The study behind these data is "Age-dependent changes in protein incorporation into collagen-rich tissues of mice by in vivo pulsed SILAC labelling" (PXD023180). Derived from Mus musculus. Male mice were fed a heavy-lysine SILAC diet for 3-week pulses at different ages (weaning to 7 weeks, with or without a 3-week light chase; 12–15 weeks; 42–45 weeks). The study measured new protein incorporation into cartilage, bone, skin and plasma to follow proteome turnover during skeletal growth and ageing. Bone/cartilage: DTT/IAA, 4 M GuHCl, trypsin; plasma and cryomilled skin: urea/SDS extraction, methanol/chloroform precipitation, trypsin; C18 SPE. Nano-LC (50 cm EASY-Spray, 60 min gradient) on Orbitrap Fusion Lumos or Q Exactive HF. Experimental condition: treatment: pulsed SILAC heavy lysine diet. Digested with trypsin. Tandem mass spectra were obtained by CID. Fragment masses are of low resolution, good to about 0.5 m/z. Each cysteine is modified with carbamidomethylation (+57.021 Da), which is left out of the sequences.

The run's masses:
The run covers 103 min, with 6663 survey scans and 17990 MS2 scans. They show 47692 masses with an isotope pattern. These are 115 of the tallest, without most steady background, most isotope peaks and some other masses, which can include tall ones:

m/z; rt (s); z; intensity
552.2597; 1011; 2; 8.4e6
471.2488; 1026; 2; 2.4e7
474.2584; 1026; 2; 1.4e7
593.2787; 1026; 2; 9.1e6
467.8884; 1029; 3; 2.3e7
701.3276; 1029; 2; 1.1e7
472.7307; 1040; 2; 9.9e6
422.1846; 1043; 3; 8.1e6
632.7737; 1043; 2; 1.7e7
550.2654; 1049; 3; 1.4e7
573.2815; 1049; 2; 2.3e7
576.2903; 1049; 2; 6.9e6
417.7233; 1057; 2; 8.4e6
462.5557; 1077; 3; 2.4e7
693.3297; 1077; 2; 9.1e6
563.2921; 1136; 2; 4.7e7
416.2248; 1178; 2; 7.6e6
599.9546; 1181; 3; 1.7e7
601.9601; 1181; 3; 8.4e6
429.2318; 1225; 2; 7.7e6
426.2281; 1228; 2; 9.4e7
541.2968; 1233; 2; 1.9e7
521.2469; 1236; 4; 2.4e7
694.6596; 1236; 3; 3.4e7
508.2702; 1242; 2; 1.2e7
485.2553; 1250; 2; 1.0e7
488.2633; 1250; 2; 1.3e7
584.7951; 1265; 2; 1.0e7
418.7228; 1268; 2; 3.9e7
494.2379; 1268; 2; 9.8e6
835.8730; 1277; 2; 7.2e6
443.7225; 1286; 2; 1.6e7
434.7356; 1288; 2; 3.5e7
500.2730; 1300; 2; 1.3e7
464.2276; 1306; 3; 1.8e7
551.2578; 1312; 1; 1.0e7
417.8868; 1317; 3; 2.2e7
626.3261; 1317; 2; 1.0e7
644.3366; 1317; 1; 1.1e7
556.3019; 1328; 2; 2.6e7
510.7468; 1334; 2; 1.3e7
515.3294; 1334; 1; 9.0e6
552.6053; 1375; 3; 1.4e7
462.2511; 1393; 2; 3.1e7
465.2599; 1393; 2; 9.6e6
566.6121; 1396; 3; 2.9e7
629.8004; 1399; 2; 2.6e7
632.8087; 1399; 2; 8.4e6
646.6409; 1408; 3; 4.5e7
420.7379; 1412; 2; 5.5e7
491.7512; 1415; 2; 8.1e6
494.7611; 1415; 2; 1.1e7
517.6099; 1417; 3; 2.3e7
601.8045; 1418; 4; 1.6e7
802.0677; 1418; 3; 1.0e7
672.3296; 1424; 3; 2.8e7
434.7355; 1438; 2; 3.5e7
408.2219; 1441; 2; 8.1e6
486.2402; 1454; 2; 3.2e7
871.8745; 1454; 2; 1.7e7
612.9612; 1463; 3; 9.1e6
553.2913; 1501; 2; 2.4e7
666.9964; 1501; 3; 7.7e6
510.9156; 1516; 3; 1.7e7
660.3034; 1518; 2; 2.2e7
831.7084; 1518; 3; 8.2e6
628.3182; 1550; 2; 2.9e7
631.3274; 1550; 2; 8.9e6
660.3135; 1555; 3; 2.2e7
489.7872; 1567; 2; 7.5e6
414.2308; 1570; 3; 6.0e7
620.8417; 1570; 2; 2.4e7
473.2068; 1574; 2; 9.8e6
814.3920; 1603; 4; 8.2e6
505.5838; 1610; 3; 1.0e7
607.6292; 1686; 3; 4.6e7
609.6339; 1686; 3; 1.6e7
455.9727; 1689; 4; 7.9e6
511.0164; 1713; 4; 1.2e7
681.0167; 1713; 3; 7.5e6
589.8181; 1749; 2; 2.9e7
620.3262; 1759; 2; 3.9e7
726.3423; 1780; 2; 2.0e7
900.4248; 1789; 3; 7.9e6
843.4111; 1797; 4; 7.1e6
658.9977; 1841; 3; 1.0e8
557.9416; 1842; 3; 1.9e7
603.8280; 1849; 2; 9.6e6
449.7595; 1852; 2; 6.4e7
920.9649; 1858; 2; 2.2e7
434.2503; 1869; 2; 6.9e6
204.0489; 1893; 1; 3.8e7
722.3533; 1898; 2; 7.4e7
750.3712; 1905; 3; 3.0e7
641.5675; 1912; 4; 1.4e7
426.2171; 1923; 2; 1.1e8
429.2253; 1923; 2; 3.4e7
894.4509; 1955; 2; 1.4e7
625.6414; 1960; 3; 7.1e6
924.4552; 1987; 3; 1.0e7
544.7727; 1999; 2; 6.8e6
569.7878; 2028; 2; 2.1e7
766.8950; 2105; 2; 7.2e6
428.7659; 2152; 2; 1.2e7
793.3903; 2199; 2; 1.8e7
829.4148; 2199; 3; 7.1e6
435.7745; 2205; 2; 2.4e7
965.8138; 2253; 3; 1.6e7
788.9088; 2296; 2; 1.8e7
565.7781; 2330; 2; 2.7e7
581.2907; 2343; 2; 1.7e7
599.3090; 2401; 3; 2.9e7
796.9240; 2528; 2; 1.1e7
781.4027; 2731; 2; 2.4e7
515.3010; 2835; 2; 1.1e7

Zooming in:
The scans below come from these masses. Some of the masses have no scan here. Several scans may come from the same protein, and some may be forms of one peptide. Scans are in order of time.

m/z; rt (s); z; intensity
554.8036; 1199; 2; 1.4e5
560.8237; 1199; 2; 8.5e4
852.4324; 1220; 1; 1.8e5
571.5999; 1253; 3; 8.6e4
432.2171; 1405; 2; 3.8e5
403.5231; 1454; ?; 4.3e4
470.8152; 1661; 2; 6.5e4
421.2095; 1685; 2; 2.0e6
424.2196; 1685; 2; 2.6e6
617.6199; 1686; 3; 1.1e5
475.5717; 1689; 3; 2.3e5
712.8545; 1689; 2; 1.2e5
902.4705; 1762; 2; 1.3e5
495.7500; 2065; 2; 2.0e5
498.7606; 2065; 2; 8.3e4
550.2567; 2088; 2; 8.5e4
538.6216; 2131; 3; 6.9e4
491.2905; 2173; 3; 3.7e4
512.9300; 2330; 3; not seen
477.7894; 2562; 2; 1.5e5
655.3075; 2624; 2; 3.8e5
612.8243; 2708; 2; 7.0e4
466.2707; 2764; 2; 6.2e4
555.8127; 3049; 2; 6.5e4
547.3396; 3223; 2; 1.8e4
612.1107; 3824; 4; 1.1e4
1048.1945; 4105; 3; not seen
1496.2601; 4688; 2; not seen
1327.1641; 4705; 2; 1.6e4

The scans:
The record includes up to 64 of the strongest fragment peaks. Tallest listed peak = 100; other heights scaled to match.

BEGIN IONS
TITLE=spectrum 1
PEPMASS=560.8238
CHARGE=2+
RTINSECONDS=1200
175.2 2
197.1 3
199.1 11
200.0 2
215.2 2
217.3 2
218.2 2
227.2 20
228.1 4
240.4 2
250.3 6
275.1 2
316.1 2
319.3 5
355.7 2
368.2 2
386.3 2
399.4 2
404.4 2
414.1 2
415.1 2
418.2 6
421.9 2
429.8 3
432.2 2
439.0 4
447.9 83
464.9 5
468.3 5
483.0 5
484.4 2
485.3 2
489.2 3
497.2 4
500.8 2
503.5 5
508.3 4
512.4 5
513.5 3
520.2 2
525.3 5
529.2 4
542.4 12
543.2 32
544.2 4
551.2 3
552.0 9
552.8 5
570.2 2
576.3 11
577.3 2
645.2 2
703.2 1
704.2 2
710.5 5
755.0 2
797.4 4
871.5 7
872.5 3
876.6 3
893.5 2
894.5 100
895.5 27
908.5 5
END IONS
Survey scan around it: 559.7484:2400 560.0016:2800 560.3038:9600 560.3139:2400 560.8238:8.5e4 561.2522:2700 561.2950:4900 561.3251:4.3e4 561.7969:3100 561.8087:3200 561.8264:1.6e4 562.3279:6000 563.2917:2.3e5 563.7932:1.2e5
Top hit: PEPSK(+6)SAPAPK(+6)
Certainty: 99%
Other possibilities: -
Protein: Histone H2B type 1-B (H2bc3, Q64475)
Fragment assignments:
* 894.5 = y9
* 447.9 = y9^2
* 895.5 = y9 13C
* 227.2 = b2
* 199.1 = a2
* 576.3 = y6
* 552.0 = parent-H2O^2
* 871.5 = b9
* 418.2 = y4
* 250.3 = y2
* 710.5 = y7
* 512.4 = y10^2
* 797.4 = y8
* 872.5 = b9 13C
* 876.6 = y9-H2O
* 577.3 = y6 13C
* 355.7 = y7^2

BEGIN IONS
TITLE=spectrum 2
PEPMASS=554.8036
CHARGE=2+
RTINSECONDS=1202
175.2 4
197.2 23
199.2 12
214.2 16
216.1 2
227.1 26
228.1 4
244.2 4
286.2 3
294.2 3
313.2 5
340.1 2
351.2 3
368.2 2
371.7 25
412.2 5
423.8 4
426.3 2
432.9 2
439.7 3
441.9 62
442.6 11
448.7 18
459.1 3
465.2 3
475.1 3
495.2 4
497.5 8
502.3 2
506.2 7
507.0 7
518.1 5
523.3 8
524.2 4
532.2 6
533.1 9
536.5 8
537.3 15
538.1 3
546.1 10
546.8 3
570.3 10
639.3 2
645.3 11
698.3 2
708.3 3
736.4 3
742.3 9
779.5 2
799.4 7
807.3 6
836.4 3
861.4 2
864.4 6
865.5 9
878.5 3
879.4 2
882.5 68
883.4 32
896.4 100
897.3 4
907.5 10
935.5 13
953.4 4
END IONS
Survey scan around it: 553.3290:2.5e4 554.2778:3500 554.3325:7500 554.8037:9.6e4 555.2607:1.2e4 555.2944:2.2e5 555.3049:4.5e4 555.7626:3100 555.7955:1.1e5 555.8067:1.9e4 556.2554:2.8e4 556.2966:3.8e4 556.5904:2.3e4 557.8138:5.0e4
Against scan 1, this peptide measures about 12.04 Da lighter. The peaks in common include that scan's b2. Shifted by that mass, divided by the ion's charge: that scan's y7 to 698.3, y9 to 882.5, y9^2 to 441.9.
Top hit: PEPSKSAPAPK
Certainty: 99%
Other possibilities: -
Protein: Histone H2B type 1-B (H2bc3, Q64475)
Fragment assignments:
* 882.5 = y9
* 441.9 = y9^2
* 883.4 = y9 13C
* 227.1 = b2
* 199.2 = a2
* 570.3 = y6
* 546.1 = parent-H2O^2
* 865.5 = b9
* 412.2 = y4
* 244.2 = y2
* 698.3 = y7

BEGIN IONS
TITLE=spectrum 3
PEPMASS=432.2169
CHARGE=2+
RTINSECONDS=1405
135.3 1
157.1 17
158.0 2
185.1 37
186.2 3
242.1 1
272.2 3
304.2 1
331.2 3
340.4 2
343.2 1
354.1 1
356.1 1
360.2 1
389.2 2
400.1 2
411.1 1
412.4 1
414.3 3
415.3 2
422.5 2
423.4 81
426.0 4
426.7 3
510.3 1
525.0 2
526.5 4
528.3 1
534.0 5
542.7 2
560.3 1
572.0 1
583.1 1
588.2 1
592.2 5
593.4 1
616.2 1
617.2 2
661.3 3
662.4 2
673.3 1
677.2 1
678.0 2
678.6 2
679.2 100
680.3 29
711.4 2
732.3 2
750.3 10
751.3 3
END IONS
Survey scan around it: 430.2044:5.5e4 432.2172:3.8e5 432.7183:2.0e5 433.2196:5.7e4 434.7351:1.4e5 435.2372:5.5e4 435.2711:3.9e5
Top hit: LASYM(ox)EK(+6)
Certainty: 95%
Other possibilities: -
Protein: Keratin, type I cuticular Ha1 (Krt31, Q61765) (or a close relative)
Fragment assignments:
* 679.2 = y5
* 423.4 = parent-H2O^2
* 185.1 = b2
* 680.3 = y5 13C
* 157.1 = a2
* 750.3 = y6
* 592.2 = y4
* 331.2 = y5-H2O^2
* 272.2 = b3
* 661.3 = y5-H2O
* 751.3 = y6 13C
* 662.4 = y5-H2O 13C
* 593.4 = y4 13C

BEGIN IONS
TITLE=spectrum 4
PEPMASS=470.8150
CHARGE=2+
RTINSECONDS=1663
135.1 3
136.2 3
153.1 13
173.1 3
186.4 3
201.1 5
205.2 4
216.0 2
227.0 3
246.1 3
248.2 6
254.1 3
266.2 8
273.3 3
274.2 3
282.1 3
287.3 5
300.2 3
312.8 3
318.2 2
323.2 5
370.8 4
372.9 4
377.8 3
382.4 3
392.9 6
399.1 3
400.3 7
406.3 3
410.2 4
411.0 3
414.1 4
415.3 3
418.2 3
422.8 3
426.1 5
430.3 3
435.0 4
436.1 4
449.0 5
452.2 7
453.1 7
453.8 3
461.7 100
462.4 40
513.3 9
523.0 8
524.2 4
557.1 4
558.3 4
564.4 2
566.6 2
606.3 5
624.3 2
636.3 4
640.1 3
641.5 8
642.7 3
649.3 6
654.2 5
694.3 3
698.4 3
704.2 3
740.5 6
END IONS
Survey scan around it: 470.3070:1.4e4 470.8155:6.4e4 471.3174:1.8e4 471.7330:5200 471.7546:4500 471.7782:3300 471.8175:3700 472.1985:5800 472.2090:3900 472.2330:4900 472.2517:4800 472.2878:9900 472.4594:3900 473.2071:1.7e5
Top hit: EAVQLLK(+6)K(+6)
Certainty: 99%
Other possibilities: -
Protein: Large ribosomal subunit protein uL4 (Rpl4, Q9D8E6)
Fragment assignments:
* 461.7 = parent-H2O^2
* 153.1 = y1
* 513.3 = y4
* 641.5 = y5
* 400.3 = y3
* 740.5 = y6
* 201.1 = b2
* 410.2 = b4-H2O
* 636.3 = b6-H2O
* 135.1 = y1-H2O
* 282.1 = b3-H2O
* 173.1 = a2

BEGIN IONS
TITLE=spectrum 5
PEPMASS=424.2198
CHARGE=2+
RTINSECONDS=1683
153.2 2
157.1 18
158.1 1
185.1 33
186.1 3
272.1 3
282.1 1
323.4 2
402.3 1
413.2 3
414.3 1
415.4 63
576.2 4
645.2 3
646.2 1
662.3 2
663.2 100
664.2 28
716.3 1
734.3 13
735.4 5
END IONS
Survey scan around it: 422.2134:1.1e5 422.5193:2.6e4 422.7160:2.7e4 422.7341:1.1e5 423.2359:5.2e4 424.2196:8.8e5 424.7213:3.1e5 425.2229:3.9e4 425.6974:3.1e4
Against scan 3, the neutral mass is about 15.99 Da lighter. Shared peaks include scan 3's b2 and b3. Shifted by that mass: scan 3's y4 to 576.2, y5 to 663.2, y6 to 734.3.
Top hit: LASYMEK(+6)
Certainty: 99%
Other possibilities: -
Protein: Keratin, type I cuticular Ha1 (Krt31, Q61765) (or a close relative)
Fragment assignments:
* 663.2 = y5
* 415.4 = parent-H2O^2
* 185.1 = b2
* 664.2 = y5 13C
* 157.1 = a2
* 734.3 = y6
* 735.4 = y6 13C
* 576.2 = y4
* 645.2 = y5-H2O
* 413.2 = y3
* 272.1 = b3
* 153.2 = y1
* 716.3 = y6-H2O
* 414.3 = y3 13C
* 282.1 = y2

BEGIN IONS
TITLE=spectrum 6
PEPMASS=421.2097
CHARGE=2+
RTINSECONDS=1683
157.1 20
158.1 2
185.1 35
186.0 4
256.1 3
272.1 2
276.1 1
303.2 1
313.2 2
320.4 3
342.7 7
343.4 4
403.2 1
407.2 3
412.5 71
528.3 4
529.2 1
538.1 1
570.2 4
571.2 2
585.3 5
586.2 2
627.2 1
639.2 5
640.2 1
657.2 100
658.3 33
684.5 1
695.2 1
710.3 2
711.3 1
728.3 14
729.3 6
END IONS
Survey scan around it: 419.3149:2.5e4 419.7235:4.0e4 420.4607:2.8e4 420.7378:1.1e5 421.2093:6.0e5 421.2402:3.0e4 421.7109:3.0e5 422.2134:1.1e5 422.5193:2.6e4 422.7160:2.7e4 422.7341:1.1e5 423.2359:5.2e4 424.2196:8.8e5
Relative to scan 5, the neutral mass is about 6.02 Da lighter. Shared peaks include that scan's b2 and b3. Moved by the same mass: that scan's y2 to 276.1, y3 to 407.2, y4 to 570.2, y5 to 657.2, y6 to 728.3.
Top hit: LASYMEK
Certainty: 99%
Other possibilities: -
Protein: Keratin, type I cuticular Ha1 (Krt31, Q61765) (or a close relative)
Fragment assignments:
* 657.2 = y5
* 412.5 = parent-H2O^2
* 185.1 = b2
* 658.3 = y5 13C
* 157.1 = a2
* 728.3 = y6
* 729.3 = y6 13C
* 639.2 = y5-H2O
* 570.2 = y4
* 407.2 = y3
* 272.1 = b3
* 276.1 = y2

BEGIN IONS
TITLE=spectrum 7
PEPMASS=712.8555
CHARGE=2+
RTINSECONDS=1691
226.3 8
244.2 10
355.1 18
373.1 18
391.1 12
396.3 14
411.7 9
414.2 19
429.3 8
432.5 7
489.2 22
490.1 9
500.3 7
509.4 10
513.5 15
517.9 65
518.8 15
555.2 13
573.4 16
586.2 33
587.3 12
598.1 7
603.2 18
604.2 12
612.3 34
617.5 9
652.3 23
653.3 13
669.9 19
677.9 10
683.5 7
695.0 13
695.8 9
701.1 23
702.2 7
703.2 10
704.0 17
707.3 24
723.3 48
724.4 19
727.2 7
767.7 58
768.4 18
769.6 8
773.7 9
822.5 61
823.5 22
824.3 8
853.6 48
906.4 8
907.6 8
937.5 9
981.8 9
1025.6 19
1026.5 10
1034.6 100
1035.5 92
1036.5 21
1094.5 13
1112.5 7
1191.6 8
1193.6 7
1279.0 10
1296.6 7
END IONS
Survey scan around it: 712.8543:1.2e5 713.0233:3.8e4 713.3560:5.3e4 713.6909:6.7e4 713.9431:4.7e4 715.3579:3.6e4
Top hit: SSSEPDVAYRVSK
Certainty: 99%
Other possibilities: -
Protein: Collagen alpha-1(V) chain (Col5a1, O88207)
Fragment assignments:
* 1034.6 = y9
* 517.9 = y9^2
* 822.5 = y7
* 723.3 = y6
* 652.3 = y5
* 823.5 = y7 13C
* 489.2 = y4
* 724.4 = y6 13C
* 373.1 = b4-H2O
* 603.2 = b6
* 704.0 = parent-H2O^2
* 391.1 = b4
* 411.7 = y7^2
* 937.5 = y8
* 490.1 = y4 13C
* 1191.6 = b11

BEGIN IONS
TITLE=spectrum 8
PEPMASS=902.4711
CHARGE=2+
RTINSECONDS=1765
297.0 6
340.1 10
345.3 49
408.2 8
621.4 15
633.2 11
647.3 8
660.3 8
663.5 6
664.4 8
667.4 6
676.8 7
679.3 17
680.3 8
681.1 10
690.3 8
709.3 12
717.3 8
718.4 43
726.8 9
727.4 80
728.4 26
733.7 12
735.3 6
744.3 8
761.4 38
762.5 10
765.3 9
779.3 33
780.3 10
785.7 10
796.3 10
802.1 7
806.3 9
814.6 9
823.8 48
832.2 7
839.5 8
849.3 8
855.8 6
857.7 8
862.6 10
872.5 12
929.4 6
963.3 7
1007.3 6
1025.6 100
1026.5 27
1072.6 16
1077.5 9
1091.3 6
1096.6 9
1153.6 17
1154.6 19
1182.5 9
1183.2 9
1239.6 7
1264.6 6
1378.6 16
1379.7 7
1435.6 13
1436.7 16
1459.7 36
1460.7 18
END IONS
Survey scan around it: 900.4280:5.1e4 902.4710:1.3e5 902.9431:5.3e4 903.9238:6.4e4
Top hit: TGPIGPQGAP(ox)GKP(ox)GPDGLR
Certainty: 70%
Other possibilities: another sequence or form (prob. 30%)
Protein: Collagen alpha-1(V) chain (Col5a1, O88207), if the peptide is right
Fragment assignments:
* 1025.6 = y10
* 727.4 = y7
* 345.3 = y3
* 823.8 = y17^2
* 718.4 = y15^2
* 761.4 = b9-H2O
* 1459.7 = b16
* 779.3 = b9
* 1026.5 = y10 13C
* 728.4 = y7 13C
* 1460.7 = b16 13C
* 1153.6 = y12
* 1378.6 = y14
* 1435.6 = y15
* 709.3 = y7-H2O or y15-H2O^2
* 633.2 = b7-H2O
* 681.1 = y14-H2O^2
* 780.3 = b9 13C
* 762.5 = b9-H2O 13C
* 1077.5 = b12
* 1096.6 = y11
* 814.6 = y17-H2O^2
* 408.2 = b5-H2O
* 690.3 = b8-H2O
* 1379.7 = y14 13C
* 1007.3 = y10-H2O
* 1264.6 = y13-NH3

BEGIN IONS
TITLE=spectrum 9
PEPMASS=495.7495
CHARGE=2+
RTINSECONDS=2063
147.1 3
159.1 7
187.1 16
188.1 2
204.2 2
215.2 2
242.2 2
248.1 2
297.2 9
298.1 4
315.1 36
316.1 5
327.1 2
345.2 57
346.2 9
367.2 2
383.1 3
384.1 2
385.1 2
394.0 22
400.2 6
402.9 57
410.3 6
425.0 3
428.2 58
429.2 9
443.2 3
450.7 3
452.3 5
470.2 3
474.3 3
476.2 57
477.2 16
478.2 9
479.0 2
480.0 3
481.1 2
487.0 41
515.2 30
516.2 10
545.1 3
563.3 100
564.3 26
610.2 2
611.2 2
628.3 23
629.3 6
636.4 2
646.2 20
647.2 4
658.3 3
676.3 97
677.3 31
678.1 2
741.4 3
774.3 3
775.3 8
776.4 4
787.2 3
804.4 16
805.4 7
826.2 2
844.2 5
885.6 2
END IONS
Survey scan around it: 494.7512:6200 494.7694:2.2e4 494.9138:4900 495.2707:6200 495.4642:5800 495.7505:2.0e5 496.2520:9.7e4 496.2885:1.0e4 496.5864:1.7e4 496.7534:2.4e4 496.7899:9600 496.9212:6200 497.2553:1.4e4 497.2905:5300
Top hit: DAQLSMPTK
Certainty: 99%
Other possibilities: -
Protein: Collagen alpha-1(V) chain (Col5a1, O88207)
Fragment assignments:
* 563.3 = y5
* 676.3 = y6
* 428.2 = b4
* 345.2 = y3
* 402.9 = y7^2
* 476.2 = y4
* 487.0 = parent-H2O^2
* 315.1 = b3
* 677.3 = y6 13C
* 515.2 = b5
* 564.3 = y5 13C
* 628.3 = b6-H2O
* 646.2 = b6
* 187.1 = b2
* 804.4 = y7
* 477.2 = y4 13C
* 516.2 = b5 13C
* 297.2 = b3-H2O
* 429.2 = b4 13C
* 159.1 = a2
* 805.4 = y7 13C
* 400.2 = a4
* 647.2 = b6 13C
* 147.1 = y1
* 658.3 = y6-H2O
* 248.1 = y2
* 327.1 = y3-H2O

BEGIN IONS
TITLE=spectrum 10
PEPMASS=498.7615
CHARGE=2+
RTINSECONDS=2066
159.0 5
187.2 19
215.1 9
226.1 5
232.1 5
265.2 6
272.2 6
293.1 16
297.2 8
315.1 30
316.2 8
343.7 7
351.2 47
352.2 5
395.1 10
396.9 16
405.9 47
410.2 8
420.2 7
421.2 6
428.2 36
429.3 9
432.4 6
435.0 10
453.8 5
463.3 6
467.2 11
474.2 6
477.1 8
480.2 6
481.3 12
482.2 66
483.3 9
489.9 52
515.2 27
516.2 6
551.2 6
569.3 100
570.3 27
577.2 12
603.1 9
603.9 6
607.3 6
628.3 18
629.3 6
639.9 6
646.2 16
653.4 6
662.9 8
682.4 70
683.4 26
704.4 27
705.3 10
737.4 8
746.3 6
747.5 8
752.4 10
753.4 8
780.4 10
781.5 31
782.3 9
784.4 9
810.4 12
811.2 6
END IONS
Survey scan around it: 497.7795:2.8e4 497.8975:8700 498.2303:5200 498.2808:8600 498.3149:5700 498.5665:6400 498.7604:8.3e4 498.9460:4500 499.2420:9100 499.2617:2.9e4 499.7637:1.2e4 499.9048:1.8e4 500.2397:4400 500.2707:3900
Against scan 9, the neutral mass is about 6.02 Da heavier. Recurring here: that scan's b3, b4, b5 and b6. Shifted by that mass: that scan's y3 to 351.2, y4 to 482.2, y5 to 569.3, y6 to 682.4, y7 to 810.4.
Top hit: DAQLSMPTK(+6)
Certainty: 99%
Other possibilities: -
Protein: Collagen alpha-1(V) chain (Col5a1, O88207)
Fragment assignments:
* 569.3 = y5
* 682.4 = y6
* 482.2 = y4
* 489.9 = parent-H2O^2
* 351.2 = y3
* 405.9 = y7^2
* 428.2 = b4
* 315.1 = b3
* 515.2 = b5
* 570.3 = y5 13C
* 683.4 = y6 13C
* 628.3 = b6-H2O
* 646.2 = b6
* 810.4 = y7
* 429.3 = b4 13C
* 483.3 = y4 13C
* 410.2 = b4-H2O
* 811.2 = y7 13C
* 516.2 = b5 13C
* 551.2 = y5-H2O
* 352.2 = y3 13C
* 159.0 = a2

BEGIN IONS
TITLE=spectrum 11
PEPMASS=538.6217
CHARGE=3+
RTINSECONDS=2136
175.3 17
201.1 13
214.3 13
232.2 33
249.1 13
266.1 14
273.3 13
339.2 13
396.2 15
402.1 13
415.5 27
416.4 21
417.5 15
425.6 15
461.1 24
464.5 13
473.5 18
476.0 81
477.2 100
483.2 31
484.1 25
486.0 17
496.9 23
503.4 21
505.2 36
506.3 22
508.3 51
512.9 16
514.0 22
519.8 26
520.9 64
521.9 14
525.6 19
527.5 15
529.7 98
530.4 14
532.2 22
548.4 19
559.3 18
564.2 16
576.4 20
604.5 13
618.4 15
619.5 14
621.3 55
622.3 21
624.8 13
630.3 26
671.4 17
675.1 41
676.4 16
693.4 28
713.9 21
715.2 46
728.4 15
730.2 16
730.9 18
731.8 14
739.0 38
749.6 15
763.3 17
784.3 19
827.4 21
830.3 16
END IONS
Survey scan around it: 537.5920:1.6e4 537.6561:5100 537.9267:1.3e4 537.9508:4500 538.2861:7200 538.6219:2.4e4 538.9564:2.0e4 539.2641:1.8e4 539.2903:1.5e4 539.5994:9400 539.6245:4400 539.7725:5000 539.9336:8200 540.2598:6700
Top hit: HQAQIDHYLGLANK(+6)
Certainty: 99%
Other possibilities: -
Protein: Reticulon-4 (Rtn4, Q99P72)
Fragment assignments:
* 621.3 = y6
* 508.3 = y5
* 675.1 = y12^2
* 739.0 = y13^2
* 693.4 = b6
* 622.3 = y6 13C
* 784.3 = y7
* 830.3 = b7
* 266.1 = b2
* 249.1 = y2-H2O or b2-NH3

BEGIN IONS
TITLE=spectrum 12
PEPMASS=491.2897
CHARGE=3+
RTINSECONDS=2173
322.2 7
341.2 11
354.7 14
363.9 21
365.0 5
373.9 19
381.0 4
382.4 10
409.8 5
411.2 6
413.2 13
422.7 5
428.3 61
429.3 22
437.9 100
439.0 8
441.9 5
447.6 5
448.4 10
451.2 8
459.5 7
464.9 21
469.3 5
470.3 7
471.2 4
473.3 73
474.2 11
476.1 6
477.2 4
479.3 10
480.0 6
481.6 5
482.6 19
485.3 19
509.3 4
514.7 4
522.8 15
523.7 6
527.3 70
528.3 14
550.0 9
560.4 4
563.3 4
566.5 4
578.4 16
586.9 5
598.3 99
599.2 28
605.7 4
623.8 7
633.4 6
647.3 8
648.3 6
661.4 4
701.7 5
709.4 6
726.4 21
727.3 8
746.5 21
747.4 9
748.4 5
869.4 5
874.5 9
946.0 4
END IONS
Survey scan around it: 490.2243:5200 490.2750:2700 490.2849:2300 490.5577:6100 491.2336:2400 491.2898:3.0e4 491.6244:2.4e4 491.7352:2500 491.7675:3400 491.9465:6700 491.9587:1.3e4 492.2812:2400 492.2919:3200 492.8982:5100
Top hit: ILHLTPAQAVSSTK(+6)
Certainty: 99%
Other possibilities: -
Protein: Perilipin-1 (Plin1, Q8CGN5)
Fragment assignments:
* 437.9 = b8^2
* 598.3 = y6
* 473.3 = b9^2
* 527.3 = y5
* 428.3 = y4
* 599.2 = y6 13C
* 429.3 = y4 13C
* 726.4 = y7
* 746.5 = b7
* 363.9 = y7^2
* 373.9 = b7^2
* 485.3 = parent-H2O^3
* 578.4 = b5
* 522.8 = b10^2
* 354.7 = y7-H2O^2
* 528.3 = y5 13C
* 341.2 = y3
* 874.5 = b8
* 747.4 = b7 13C
* 727.3 = y7 13C
* 709.4 = y7-NH3
* 411.2 = y4-NH3
* 509.3 = y5-H2O
* 560.4 = b5-H2O

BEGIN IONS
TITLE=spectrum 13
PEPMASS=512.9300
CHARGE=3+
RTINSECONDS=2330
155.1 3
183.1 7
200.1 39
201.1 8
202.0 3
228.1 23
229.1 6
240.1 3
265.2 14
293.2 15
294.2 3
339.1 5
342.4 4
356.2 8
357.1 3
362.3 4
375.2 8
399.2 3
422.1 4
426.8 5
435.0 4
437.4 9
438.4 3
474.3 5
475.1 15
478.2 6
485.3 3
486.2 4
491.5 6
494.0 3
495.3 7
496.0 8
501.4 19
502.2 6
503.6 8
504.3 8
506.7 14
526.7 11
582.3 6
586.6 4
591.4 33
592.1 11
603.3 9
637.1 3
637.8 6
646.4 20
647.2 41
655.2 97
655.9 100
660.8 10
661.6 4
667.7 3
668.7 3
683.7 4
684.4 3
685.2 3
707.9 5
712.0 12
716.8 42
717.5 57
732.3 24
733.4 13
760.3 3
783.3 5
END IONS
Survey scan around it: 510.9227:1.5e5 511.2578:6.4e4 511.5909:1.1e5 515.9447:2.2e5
Top hit: NLQEAEEWYK(+6)SK(+6)
Certainty: 99%
Other possibilities: -
Protein: Vimentin (Vim, P20152) (or a close relative)
Fragment assignments:
* 655.2 = y10^2
* 200.1 = a2
* 591.4 = y9^2
* 228.1 = b2
* 646.4 = y10-H2O^2
* 475.1 = y11^3
* 712.0 = y11^2
* 526.7 = y8^2
* 437.4 = y10^3
* 356.2 = b3
* 426.8 = y6^2
* 485.3 = b4
* 240.1 = y2

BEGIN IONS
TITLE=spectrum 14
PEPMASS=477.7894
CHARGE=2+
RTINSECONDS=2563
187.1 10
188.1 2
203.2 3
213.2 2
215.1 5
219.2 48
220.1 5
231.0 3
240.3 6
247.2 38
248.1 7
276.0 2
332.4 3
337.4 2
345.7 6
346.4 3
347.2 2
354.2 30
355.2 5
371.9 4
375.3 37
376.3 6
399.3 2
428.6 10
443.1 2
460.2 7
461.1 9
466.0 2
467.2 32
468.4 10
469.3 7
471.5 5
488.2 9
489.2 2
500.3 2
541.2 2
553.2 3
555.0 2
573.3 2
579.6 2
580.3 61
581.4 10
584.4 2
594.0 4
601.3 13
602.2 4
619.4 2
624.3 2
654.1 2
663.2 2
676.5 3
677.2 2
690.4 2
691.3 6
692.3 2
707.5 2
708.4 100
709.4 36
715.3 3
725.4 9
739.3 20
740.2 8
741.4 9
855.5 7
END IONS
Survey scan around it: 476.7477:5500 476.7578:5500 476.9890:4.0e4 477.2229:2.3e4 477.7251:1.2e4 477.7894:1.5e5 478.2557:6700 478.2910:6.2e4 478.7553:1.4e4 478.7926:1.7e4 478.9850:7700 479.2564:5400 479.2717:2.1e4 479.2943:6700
Top hit: VFQILNSK(+6)
Certainty: 99%
Other possibilities: -
Protein: Fatty acyl-CoA reductase 2 (Far2, Q7TNT2)
Fragment assignments:
* 708.4 = y6
* 580.3 = y5
* 219.2 = a2
* 247.2 = b2
* 375.3 = b3
* 709.4 = y6 13C
* 467.2 = y4
* 354.2 = y3
* 601.3 = b5
* 581.4 = y5 13C
* 468.4 = y4 13C
* 428.6 = y7^2
* 488.2 = b4
* 855.5 = y7
* 376.3 = b3 13C
* 691.3 = y6-NH3
* 240.3 = y2
* 355.2 = y3 13C
* 602.2 = b5 13C
* 715.3 = b6
* 692.3 = y6-NH3 13C
* 584.4 = b5-NH3
* 489.2 = b4 13C

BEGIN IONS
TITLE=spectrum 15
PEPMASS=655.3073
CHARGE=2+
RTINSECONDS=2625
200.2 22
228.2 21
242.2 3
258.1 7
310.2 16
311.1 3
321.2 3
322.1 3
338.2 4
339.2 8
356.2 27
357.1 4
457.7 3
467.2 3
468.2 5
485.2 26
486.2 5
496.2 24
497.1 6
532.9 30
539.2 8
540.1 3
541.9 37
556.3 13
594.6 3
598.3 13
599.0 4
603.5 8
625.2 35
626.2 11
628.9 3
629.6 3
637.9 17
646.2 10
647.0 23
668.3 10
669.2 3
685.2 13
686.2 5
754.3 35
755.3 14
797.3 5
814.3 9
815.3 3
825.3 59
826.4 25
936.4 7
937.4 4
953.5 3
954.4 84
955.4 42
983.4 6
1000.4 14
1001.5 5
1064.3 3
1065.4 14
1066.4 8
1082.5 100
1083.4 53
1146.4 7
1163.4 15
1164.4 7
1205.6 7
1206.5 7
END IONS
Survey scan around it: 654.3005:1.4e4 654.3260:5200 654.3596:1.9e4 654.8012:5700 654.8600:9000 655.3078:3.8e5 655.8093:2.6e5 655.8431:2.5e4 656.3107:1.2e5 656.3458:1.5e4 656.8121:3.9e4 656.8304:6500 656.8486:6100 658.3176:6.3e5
Compared with scan 13, the neutral mass is about 227.17 Da lighter. Recurring here: scan 13's b2, b3 and b4. Shifted by that mass, divided by the ion's charge: that scan's y10^2 to 541.9 (y8^2 here), y11^2 to 598.3 (y9^2 here).
Top hit: NLQEAEEWYK
Certainty: 99%
Other possibilities: -
Protein: Vimentin (Vim, P20152) (or a close relative)
Fragment assignments:
* 1082.5 = y8
* 954.4 = y7
* 825.3 = y6
* 1083.4 = y8 13C
* 955.4 = y7 13C
* 541.9 = y8^2
* 754.3 = y5
* 625.2 = y4
* 532.9 = y8-H2O^2
* 356.2 = b3
* 485.2 = b4
* 826.4 = y6 13C
* 496.2 = y3
* 200.2 = a2
* 228.2 = b2
* 310.2 = y2
* 1163.4 = b9
* 1000.4 = b8
* 755.3 = y5 13C
* 1065.4 = y8-NH3
* 556.3 = b5
* 598.3 = y9^2
* 685.2 = b6
* 626.2 = y4 13C
* 646.2 = parent-H2O^2
* 668.3 = b6-NH3
* 814.3 = b7
* 1066.4 = y8-NH3 13C
* 339.2 = b3-NH3
* 539.2 = b5-NH3
* 1164.4 = b9 13C
* 936.4 = y7-H2O
* 1146.4 = b9-NH3
* 983.4 = b8-NH3
* 497.1 = y3 13C
* 486.2 = b4 13C
* 797.3 = b7-NH3
* 1001.5 = b8 13C
* 686.2 = b6 13C
* 468.2 = b4-NH3
* 357.1 = b3 13C
* 338.2 = b3-H2O
* 815.3 = b7 13C
* 669.2 = b6-NH3 13C
* 540.1 = b5-NH3 13C
* 467.2 = b4-H2O

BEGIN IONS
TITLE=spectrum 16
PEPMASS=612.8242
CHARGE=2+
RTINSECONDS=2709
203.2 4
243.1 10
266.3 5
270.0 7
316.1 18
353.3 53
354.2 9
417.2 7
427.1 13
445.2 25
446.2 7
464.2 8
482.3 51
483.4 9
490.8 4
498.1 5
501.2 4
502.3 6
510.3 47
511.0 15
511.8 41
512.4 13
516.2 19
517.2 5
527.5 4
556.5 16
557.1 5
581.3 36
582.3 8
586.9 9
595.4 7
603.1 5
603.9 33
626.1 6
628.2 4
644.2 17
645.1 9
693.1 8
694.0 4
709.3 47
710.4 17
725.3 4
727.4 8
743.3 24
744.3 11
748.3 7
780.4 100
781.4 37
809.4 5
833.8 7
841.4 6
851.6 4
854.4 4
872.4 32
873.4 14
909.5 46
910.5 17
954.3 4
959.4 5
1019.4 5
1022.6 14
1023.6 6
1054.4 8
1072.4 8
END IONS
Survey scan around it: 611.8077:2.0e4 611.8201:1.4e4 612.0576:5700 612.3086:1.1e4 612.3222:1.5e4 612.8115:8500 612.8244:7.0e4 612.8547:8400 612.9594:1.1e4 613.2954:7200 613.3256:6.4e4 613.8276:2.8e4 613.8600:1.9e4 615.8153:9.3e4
Top hit: SDLEAQVESLK(+6)
Certainty: 99%
Other possibilities: -
Protein: Keratin, type I cuticular Ha1 (Krt31, Q61765) (or a close relative)
Fragment assignments:
* 780.4 = y7
* 353.3 = y3
* 482.3 = y4
* 709.3 = y6
* 909.5 = y8
* 511.8 = y9^2
* 781.4 = y7 13C
* 581.3 = y5
* 603.9 = parent-H2O^2
* 872.4 = b8
* 445.2 = b4
* 743.3 = b7
* 516.2 = b5
* 316.1 = b3
* 910.5 = y8 13C
* 644.2 = b6
* 710.4 = y6 13C
* 1022.6 = y9
* 873.4 = b8 13C
* 427.1 = b4-H2O
* 744.3 = b7 13C
* 354.2 = y3 13C
* 483.4 = y4 13C
* 645.1 = b6 13C
* 464.2 = y4-H2O
* 1054.4 = b10-H2O
* 582.3 = y5 13C
* 1072.4 = b10
* 417.2 = a4
* 446.2 = b4 13C
* 1023.6 = y9 13C
* 959.4 = b9
* 266.3 = y2
* 517.2 = b5 13C
* 498.1 = b5-H2O
* 725.3 = b7-H2O
* 854.4 = b8-H2O
* 203.2 = b2

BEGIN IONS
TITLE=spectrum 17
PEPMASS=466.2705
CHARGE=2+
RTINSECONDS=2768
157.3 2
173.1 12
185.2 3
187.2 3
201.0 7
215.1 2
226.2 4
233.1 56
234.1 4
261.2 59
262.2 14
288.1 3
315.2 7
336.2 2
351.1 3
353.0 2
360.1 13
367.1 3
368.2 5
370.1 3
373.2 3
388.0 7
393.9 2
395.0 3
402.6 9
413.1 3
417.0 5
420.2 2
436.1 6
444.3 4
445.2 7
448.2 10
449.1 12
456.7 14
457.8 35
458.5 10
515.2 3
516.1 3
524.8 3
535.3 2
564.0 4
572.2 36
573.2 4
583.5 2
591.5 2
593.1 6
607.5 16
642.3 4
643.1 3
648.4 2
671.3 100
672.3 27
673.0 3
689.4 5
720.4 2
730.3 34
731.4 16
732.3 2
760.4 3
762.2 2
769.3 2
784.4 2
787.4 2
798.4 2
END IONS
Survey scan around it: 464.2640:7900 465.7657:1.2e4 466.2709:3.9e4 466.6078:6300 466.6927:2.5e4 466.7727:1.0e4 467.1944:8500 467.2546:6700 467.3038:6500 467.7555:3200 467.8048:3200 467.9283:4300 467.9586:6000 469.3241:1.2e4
Top hit: FLVGFTNK(+6)
Certainty: 98%
Other possibilities: -
Protein: Translocon-associated protein subunit alpha (Ssr1, Q9CY50)
Fragment assignments:
* 671.3 = y6
* 261.2 = b2
* 233.1 = a2
* 572.2 = y5
* 672.3 = y6 13C
* 360.1 = b3
* 368.2 = y3
* 573.2 = y5 13C
* 351.1 = y3-NH3
* 515.2 = y4
* 762.2 = b7-NH3
* 784.4 = y7

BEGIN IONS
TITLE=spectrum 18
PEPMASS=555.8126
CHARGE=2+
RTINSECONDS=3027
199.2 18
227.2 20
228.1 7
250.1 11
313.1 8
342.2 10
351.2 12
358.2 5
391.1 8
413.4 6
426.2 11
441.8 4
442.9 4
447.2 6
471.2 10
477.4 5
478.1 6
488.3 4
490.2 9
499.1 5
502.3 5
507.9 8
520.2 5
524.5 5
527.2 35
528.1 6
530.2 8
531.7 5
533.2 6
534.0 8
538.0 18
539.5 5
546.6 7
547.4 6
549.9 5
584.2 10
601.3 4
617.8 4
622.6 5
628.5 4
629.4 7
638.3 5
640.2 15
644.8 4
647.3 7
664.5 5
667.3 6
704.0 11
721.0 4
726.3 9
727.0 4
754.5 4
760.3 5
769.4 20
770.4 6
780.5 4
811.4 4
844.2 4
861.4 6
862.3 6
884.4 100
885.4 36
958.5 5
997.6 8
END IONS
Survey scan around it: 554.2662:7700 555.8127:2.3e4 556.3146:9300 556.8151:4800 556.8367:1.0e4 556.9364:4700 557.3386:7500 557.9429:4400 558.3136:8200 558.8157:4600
Top hit: ILDELTLCK(+6)
Certainty: 99%
Other possibilities: -
Protein: Keratin, type I cuticular Ha1 (Krt31, Q61765) (or a close relative)
Fragment assignments:
* 884.4 = y7
* 885.4 = y7 13C
* 527.2 = y4
* 227.2 = b2
* 769.4 = y6
* 199.2 = a2
* 640.2 = y5
* 426.2 = y3
* 471.2 = b4
* 342.2 = b3
* 584.2 = b5
* 490.2 = y8-H2O^2
* 997.6 = y8
* 313.1 = y2
* 667.3 = b6-H2O
* 528.1 = y4 13C
* 958.5 = b8

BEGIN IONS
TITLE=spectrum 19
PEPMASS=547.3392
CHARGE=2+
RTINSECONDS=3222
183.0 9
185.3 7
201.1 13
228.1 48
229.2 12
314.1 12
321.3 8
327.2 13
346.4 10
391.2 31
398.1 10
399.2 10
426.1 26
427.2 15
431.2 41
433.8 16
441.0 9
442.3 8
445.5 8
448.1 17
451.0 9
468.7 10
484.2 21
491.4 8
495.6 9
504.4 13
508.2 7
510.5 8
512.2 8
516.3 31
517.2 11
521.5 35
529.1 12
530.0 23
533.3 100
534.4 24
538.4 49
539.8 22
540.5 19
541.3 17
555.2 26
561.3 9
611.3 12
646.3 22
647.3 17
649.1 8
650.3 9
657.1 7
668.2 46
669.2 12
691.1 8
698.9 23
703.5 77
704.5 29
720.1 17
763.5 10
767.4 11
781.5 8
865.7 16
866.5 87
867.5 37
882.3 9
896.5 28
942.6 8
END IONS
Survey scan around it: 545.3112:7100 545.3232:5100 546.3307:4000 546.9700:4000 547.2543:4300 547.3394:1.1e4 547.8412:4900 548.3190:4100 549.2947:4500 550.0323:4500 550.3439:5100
Top hit: LNYGIPAIVK(+6)
Certainty: 55%
Other possibilities: another sequence or form (prob. 45%)
Protein: Junction plakoglobin (Jup, Q02257), if the peptide is right
Fragment assignments:
* 533.3 = y5
* 866.5 = y8
* 703.5 = y7
* 538.4 = parent-H2O^2
* 228.1 = b2
* 431.2 = b4-NH3
* 867.5 = y8 13C
* 391.2 = b3
* 704.5 = y7 13C
* 534.4 = y5 13C
* 646.3 = y6
* 448.1 = b4
* 433.8 = y8^2
* 561.3 = b5

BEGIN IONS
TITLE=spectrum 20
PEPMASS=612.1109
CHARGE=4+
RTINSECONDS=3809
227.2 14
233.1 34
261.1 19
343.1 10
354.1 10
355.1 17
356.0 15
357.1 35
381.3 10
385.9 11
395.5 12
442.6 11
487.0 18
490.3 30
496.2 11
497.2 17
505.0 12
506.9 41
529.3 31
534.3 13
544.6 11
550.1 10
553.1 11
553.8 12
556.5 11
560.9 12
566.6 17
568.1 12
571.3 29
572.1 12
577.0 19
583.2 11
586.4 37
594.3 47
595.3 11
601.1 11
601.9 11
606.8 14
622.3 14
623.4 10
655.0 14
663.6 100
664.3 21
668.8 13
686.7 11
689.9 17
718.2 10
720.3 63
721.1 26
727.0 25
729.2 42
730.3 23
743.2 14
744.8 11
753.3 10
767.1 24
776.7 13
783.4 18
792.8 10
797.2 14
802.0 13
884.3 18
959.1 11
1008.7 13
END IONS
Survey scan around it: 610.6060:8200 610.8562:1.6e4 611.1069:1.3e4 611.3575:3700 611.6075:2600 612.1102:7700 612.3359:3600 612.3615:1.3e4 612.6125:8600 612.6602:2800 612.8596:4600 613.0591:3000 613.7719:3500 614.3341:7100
Top hit: FLEQQNK(+6)ILLAELEQLK(+6)GQGK(+6)
Certainty: 99%
Other possibilities: -
Protein: Vimentin (Vim, P20152)
Fragment assignments:
* 663.6 = y12^2
* 720.3 = y13^2
* 729.2 = y19^3
* 506.9 = y9^2
* 233.1 = a2
* 529.3 = y5
* 571.3 = y10^2
* 261.1 = b2
* 606.8 = y11^2
* 776.7 = y14^2
* 560.9 = b9^2
* 959.1 = b16^2

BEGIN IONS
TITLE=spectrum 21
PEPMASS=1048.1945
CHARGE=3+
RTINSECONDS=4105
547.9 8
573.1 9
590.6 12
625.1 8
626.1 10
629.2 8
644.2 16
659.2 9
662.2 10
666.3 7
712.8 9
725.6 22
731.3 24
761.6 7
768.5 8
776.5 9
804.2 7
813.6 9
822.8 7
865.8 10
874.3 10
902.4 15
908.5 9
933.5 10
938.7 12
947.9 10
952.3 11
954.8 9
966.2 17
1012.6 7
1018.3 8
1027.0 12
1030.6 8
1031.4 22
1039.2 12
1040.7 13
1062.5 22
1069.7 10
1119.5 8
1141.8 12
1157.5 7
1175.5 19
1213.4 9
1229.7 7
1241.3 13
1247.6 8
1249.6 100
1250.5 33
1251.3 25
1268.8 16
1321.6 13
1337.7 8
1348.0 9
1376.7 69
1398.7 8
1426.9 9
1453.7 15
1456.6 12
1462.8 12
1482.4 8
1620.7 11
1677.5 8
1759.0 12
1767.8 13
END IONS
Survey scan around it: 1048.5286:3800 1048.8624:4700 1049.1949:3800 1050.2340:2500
Top hit: DAQLSMPTKQLYPESGFPEDFSILTTVK
Certainty: 90%
Other possibilities: -
Protein: Collagen alpha-1(V) chain (Col5a1, O88207)
Fragment assignments:
* 1249.6 = y11
* 1376.7 = b12
* 1250.5 = y11 13C
* 1453.7 = y13
* 938.7 = b17-H2O^2
* 874.3 = b16^2
* 947.9 = b17^2
* 908.5 = y8
* 1348.0 = b24^2
* 629.2 = b6-NH3
* 1398.7 = b25^2

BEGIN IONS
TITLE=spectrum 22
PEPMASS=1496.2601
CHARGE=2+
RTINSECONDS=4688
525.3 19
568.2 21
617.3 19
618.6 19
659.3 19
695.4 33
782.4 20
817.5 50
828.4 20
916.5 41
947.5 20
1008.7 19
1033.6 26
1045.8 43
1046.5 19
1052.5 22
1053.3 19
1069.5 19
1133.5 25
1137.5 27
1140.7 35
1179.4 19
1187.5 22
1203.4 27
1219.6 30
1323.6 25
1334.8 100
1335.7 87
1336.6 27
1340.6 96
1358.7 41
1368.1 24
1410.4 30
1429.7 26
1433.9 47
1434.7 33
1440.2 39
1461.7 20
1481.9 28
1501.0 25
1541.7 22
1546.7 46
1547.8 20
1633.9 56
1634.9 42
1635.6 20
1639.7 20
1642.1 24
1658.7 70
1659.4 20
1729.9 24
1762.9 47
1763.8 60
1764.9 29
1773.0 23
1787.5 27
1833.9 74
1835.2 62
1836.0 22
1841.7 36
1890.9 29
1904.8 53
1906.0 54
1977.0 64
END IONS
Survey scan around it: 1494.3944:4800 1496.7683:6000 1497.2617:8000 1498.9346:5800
Top hit: TGPAATTLSDTAAAESLVDSSEVTVIGFFK(+6)
Certainty: 90%
Other possibilities: -
Protein: Protein disulfide-isomerase (P4hb, P09103)
Fragment assignments:
* 1334.8 = y12
* 1340.6 = b15-H2O
* 1335.7 = y12 13C
* 1833.9 = y17
* 1763.8 = y16 13C
* 1633.9 = y15
* 1906.0 = y18 13C
* 1904.8 = y18
* 817.5 = y7
* 1433.9 = y13
* 1762.9 = y16
* 1546.7 = y14
* 1045.8 = y9
* 1634.9 = y15 13C
* 1358.7 = b15
* 916.5 = y8
* 1434.7 = y13 13C
* 695.4 = b8-H2O
* 1219.6 = y11
* 1773.0 = b19
* 782.4 = b9-H2O
* 1639.7 = b18-H2O
* 1547.8 = y14 13C
* 617.3 = y5
* 1069.5 = b12-H2O

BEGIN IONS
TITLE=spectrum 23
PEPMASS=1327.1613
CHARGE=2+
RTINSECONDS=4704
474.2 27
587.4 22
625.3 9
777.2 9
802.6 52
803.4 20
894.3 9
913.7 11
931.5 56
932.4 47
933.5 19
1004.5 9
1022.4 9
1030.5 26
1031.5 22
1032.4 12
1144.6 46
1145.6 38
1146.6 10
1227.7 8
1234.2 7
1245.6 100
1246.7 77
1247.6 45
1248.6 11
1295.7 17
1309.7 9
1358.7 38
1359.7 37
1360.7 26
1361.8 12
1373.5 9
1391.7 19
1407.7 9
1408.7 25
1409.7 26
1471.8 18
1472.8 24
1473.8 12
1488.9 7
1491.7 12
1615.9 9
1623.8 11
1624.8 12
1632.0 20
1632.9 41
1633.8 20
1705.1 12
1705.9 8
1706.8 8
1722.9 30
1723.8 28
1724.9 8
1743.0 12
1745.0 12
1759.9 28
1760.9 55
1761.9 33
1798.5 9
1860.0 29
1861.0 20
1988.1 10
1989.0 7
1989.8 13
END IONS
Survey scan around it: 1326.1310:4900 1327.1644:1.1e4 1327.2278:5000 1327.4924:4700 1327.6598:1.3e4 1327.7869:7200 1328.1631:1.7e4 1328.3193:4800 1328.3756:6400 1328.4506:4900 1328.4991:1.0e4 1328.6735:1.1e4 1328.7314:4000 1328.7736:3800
Top hit: YSSQLSQVQ(deam)CLITNVESQLGEIR
Certainty: 70%
Other possibilities: YSSQLSQ(deam)VQCLITNVESQLGEIR (prob. 15%); YSSQ(deam)LSQVQCLITNVESQLGEIR (prob. 10%)
The fragments leave the site open.
Protein: Keratin, type I cuticular Ha1 (Krt31, Q61765) (or a close relative)
Fragment assignments for the first candidate:
* 1245.6 = y11
* 1246.7 = y11 13C
* 931.5 = y8
* 1760.9 = y15
* 802.6 = y7
* 1144.6 = y10
* 1358.7 = y12
* 1145.6 = y10 13C
* 1359.7 = y12 13C
* 1761.9 = y15 13C
* 1722.9 = b15
* 1860.0 = y16
* 1723.8 = b15 13C
* 474.2 = y4
* 1409.7 = b12 13C
* 1030.5 = y9
* 1408.7 = b12
* 587.4 = y5
* 1861.0 = y16 13C
* 803.4 = y7 13C
* 1632.0 = y14
* 1391.7 = b12-NH3
* 1471.8 = y13
* 1624.8 = b14 13C
* 1491.7 = b13-H2O
* 1623.8 = b14
* 1988.1 = y17
* 777.2 = b7-NH3
* 1022.4 = b9
* 1004.5 = b9-H2O
* 1227.7 = y11-H2O
* 1705.9 = b15-NH3
* 1706.8 = b15-NH3 13C
* 1989.0 = y17 13C

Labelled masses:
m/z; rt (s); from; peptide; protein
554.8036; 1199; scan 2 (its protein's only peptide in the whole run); PEPSKSAPAPK; H2bc3 (rests on one peptide)
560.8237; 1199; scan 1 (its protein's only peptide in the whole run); PEPSK(+6)SAPAPK(+6); H2bc3 (rests on one peptide)
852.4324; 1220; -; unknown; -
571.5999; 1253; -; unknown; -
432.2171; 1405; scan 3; LASYM(ox)EK(+6); Krt31 (or a close relative)
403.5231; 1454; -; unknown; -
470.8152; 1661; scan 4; EAVQLLK(+6)K(+6); Rpl4
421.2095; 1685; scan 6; LASYMEK; Krt31 (or a close relative)
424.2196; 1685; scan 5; LASYMEK(+6); Krt31 (or a close relative)
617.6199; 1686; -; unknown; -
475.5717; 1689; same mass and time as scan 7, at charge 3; SSSEPDVAYRVSK; Col5a1
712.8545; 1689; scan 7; SSSEPDVAYRVSK; Col5a1
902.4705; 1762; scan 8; TGPIGPQGAP(ox)GKP(ox)GPDGLR (uncertain); Col5a1, if the peptide is right
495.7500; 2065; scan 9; DAQLSMPTK; Col5a1
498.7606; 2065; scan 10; DAQLSMPTK(+6); Col5a1
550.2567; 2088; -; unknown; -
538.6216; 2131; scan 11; HQAQIDHYLGLANK(+6); Rtn4
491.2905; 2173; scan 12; ILHLTPAQAVSSTK(+6); Plin1
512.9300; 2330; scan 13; NLQEAEEWYK(+6)SK(+6); Vim (or a close relative)
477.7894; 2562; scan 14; VFQILNSK(+6); Far2
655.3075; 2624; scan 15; NLQEAEEWYK; Vim (or a close relative)
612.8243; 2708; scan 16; SDLEAQVESLK(+6); Krt31 (or a close relative)
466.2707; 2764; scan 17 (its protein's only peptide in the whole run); FLVGFTNK(+6); Ssr1 (rests on one peptide)
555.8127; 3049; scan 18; ILDELTLCK(+6); Krt31 (or a close relative)
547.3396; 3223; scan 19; LNYGIPAIVK(+6) (uncertain); Jup, if the peptide is right
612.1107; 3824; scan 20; FLEQQNK(+6)ILLAELEQLK(+6)GQGK(+6); Vim
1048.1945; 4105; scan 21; DAQLSMPTKQLYPESGFPEDFSILTTVK; Col5a1
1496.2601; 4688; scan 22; TGPAATTLSDTAAAESLVDSSEVTVIGFFK(+6); P4hb
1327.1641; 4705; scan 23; YSSQLSQVQ(deam)CLITNVESQLGEIR (site uncertain); Krt31 (or a close relative)

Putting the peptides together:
- Scans 3, 5, 6, 16, 18 and 23: 4 peptides of Keratin, type I cuticular Ha1 (Krt31, Q61765). These scans cover residues 67-73, 165-184 and 307-329 of its 416 residues. Each could also come from a close relative.
- Scans 7, 9, 10 and 21: 3 peptides of Collagen alpha-1(V) chain (Col5a1, O88207). These scans cover residues 67-107 of its 1838 residues. Scan 8 may belong here too.
- Scans 13, 15 and 20: 3 peptides of Vimentin (Vim, P20152). These scans cover residues 123-143 and 283-294 of its 466 residues. 2 of the peptides could also come from a close relative.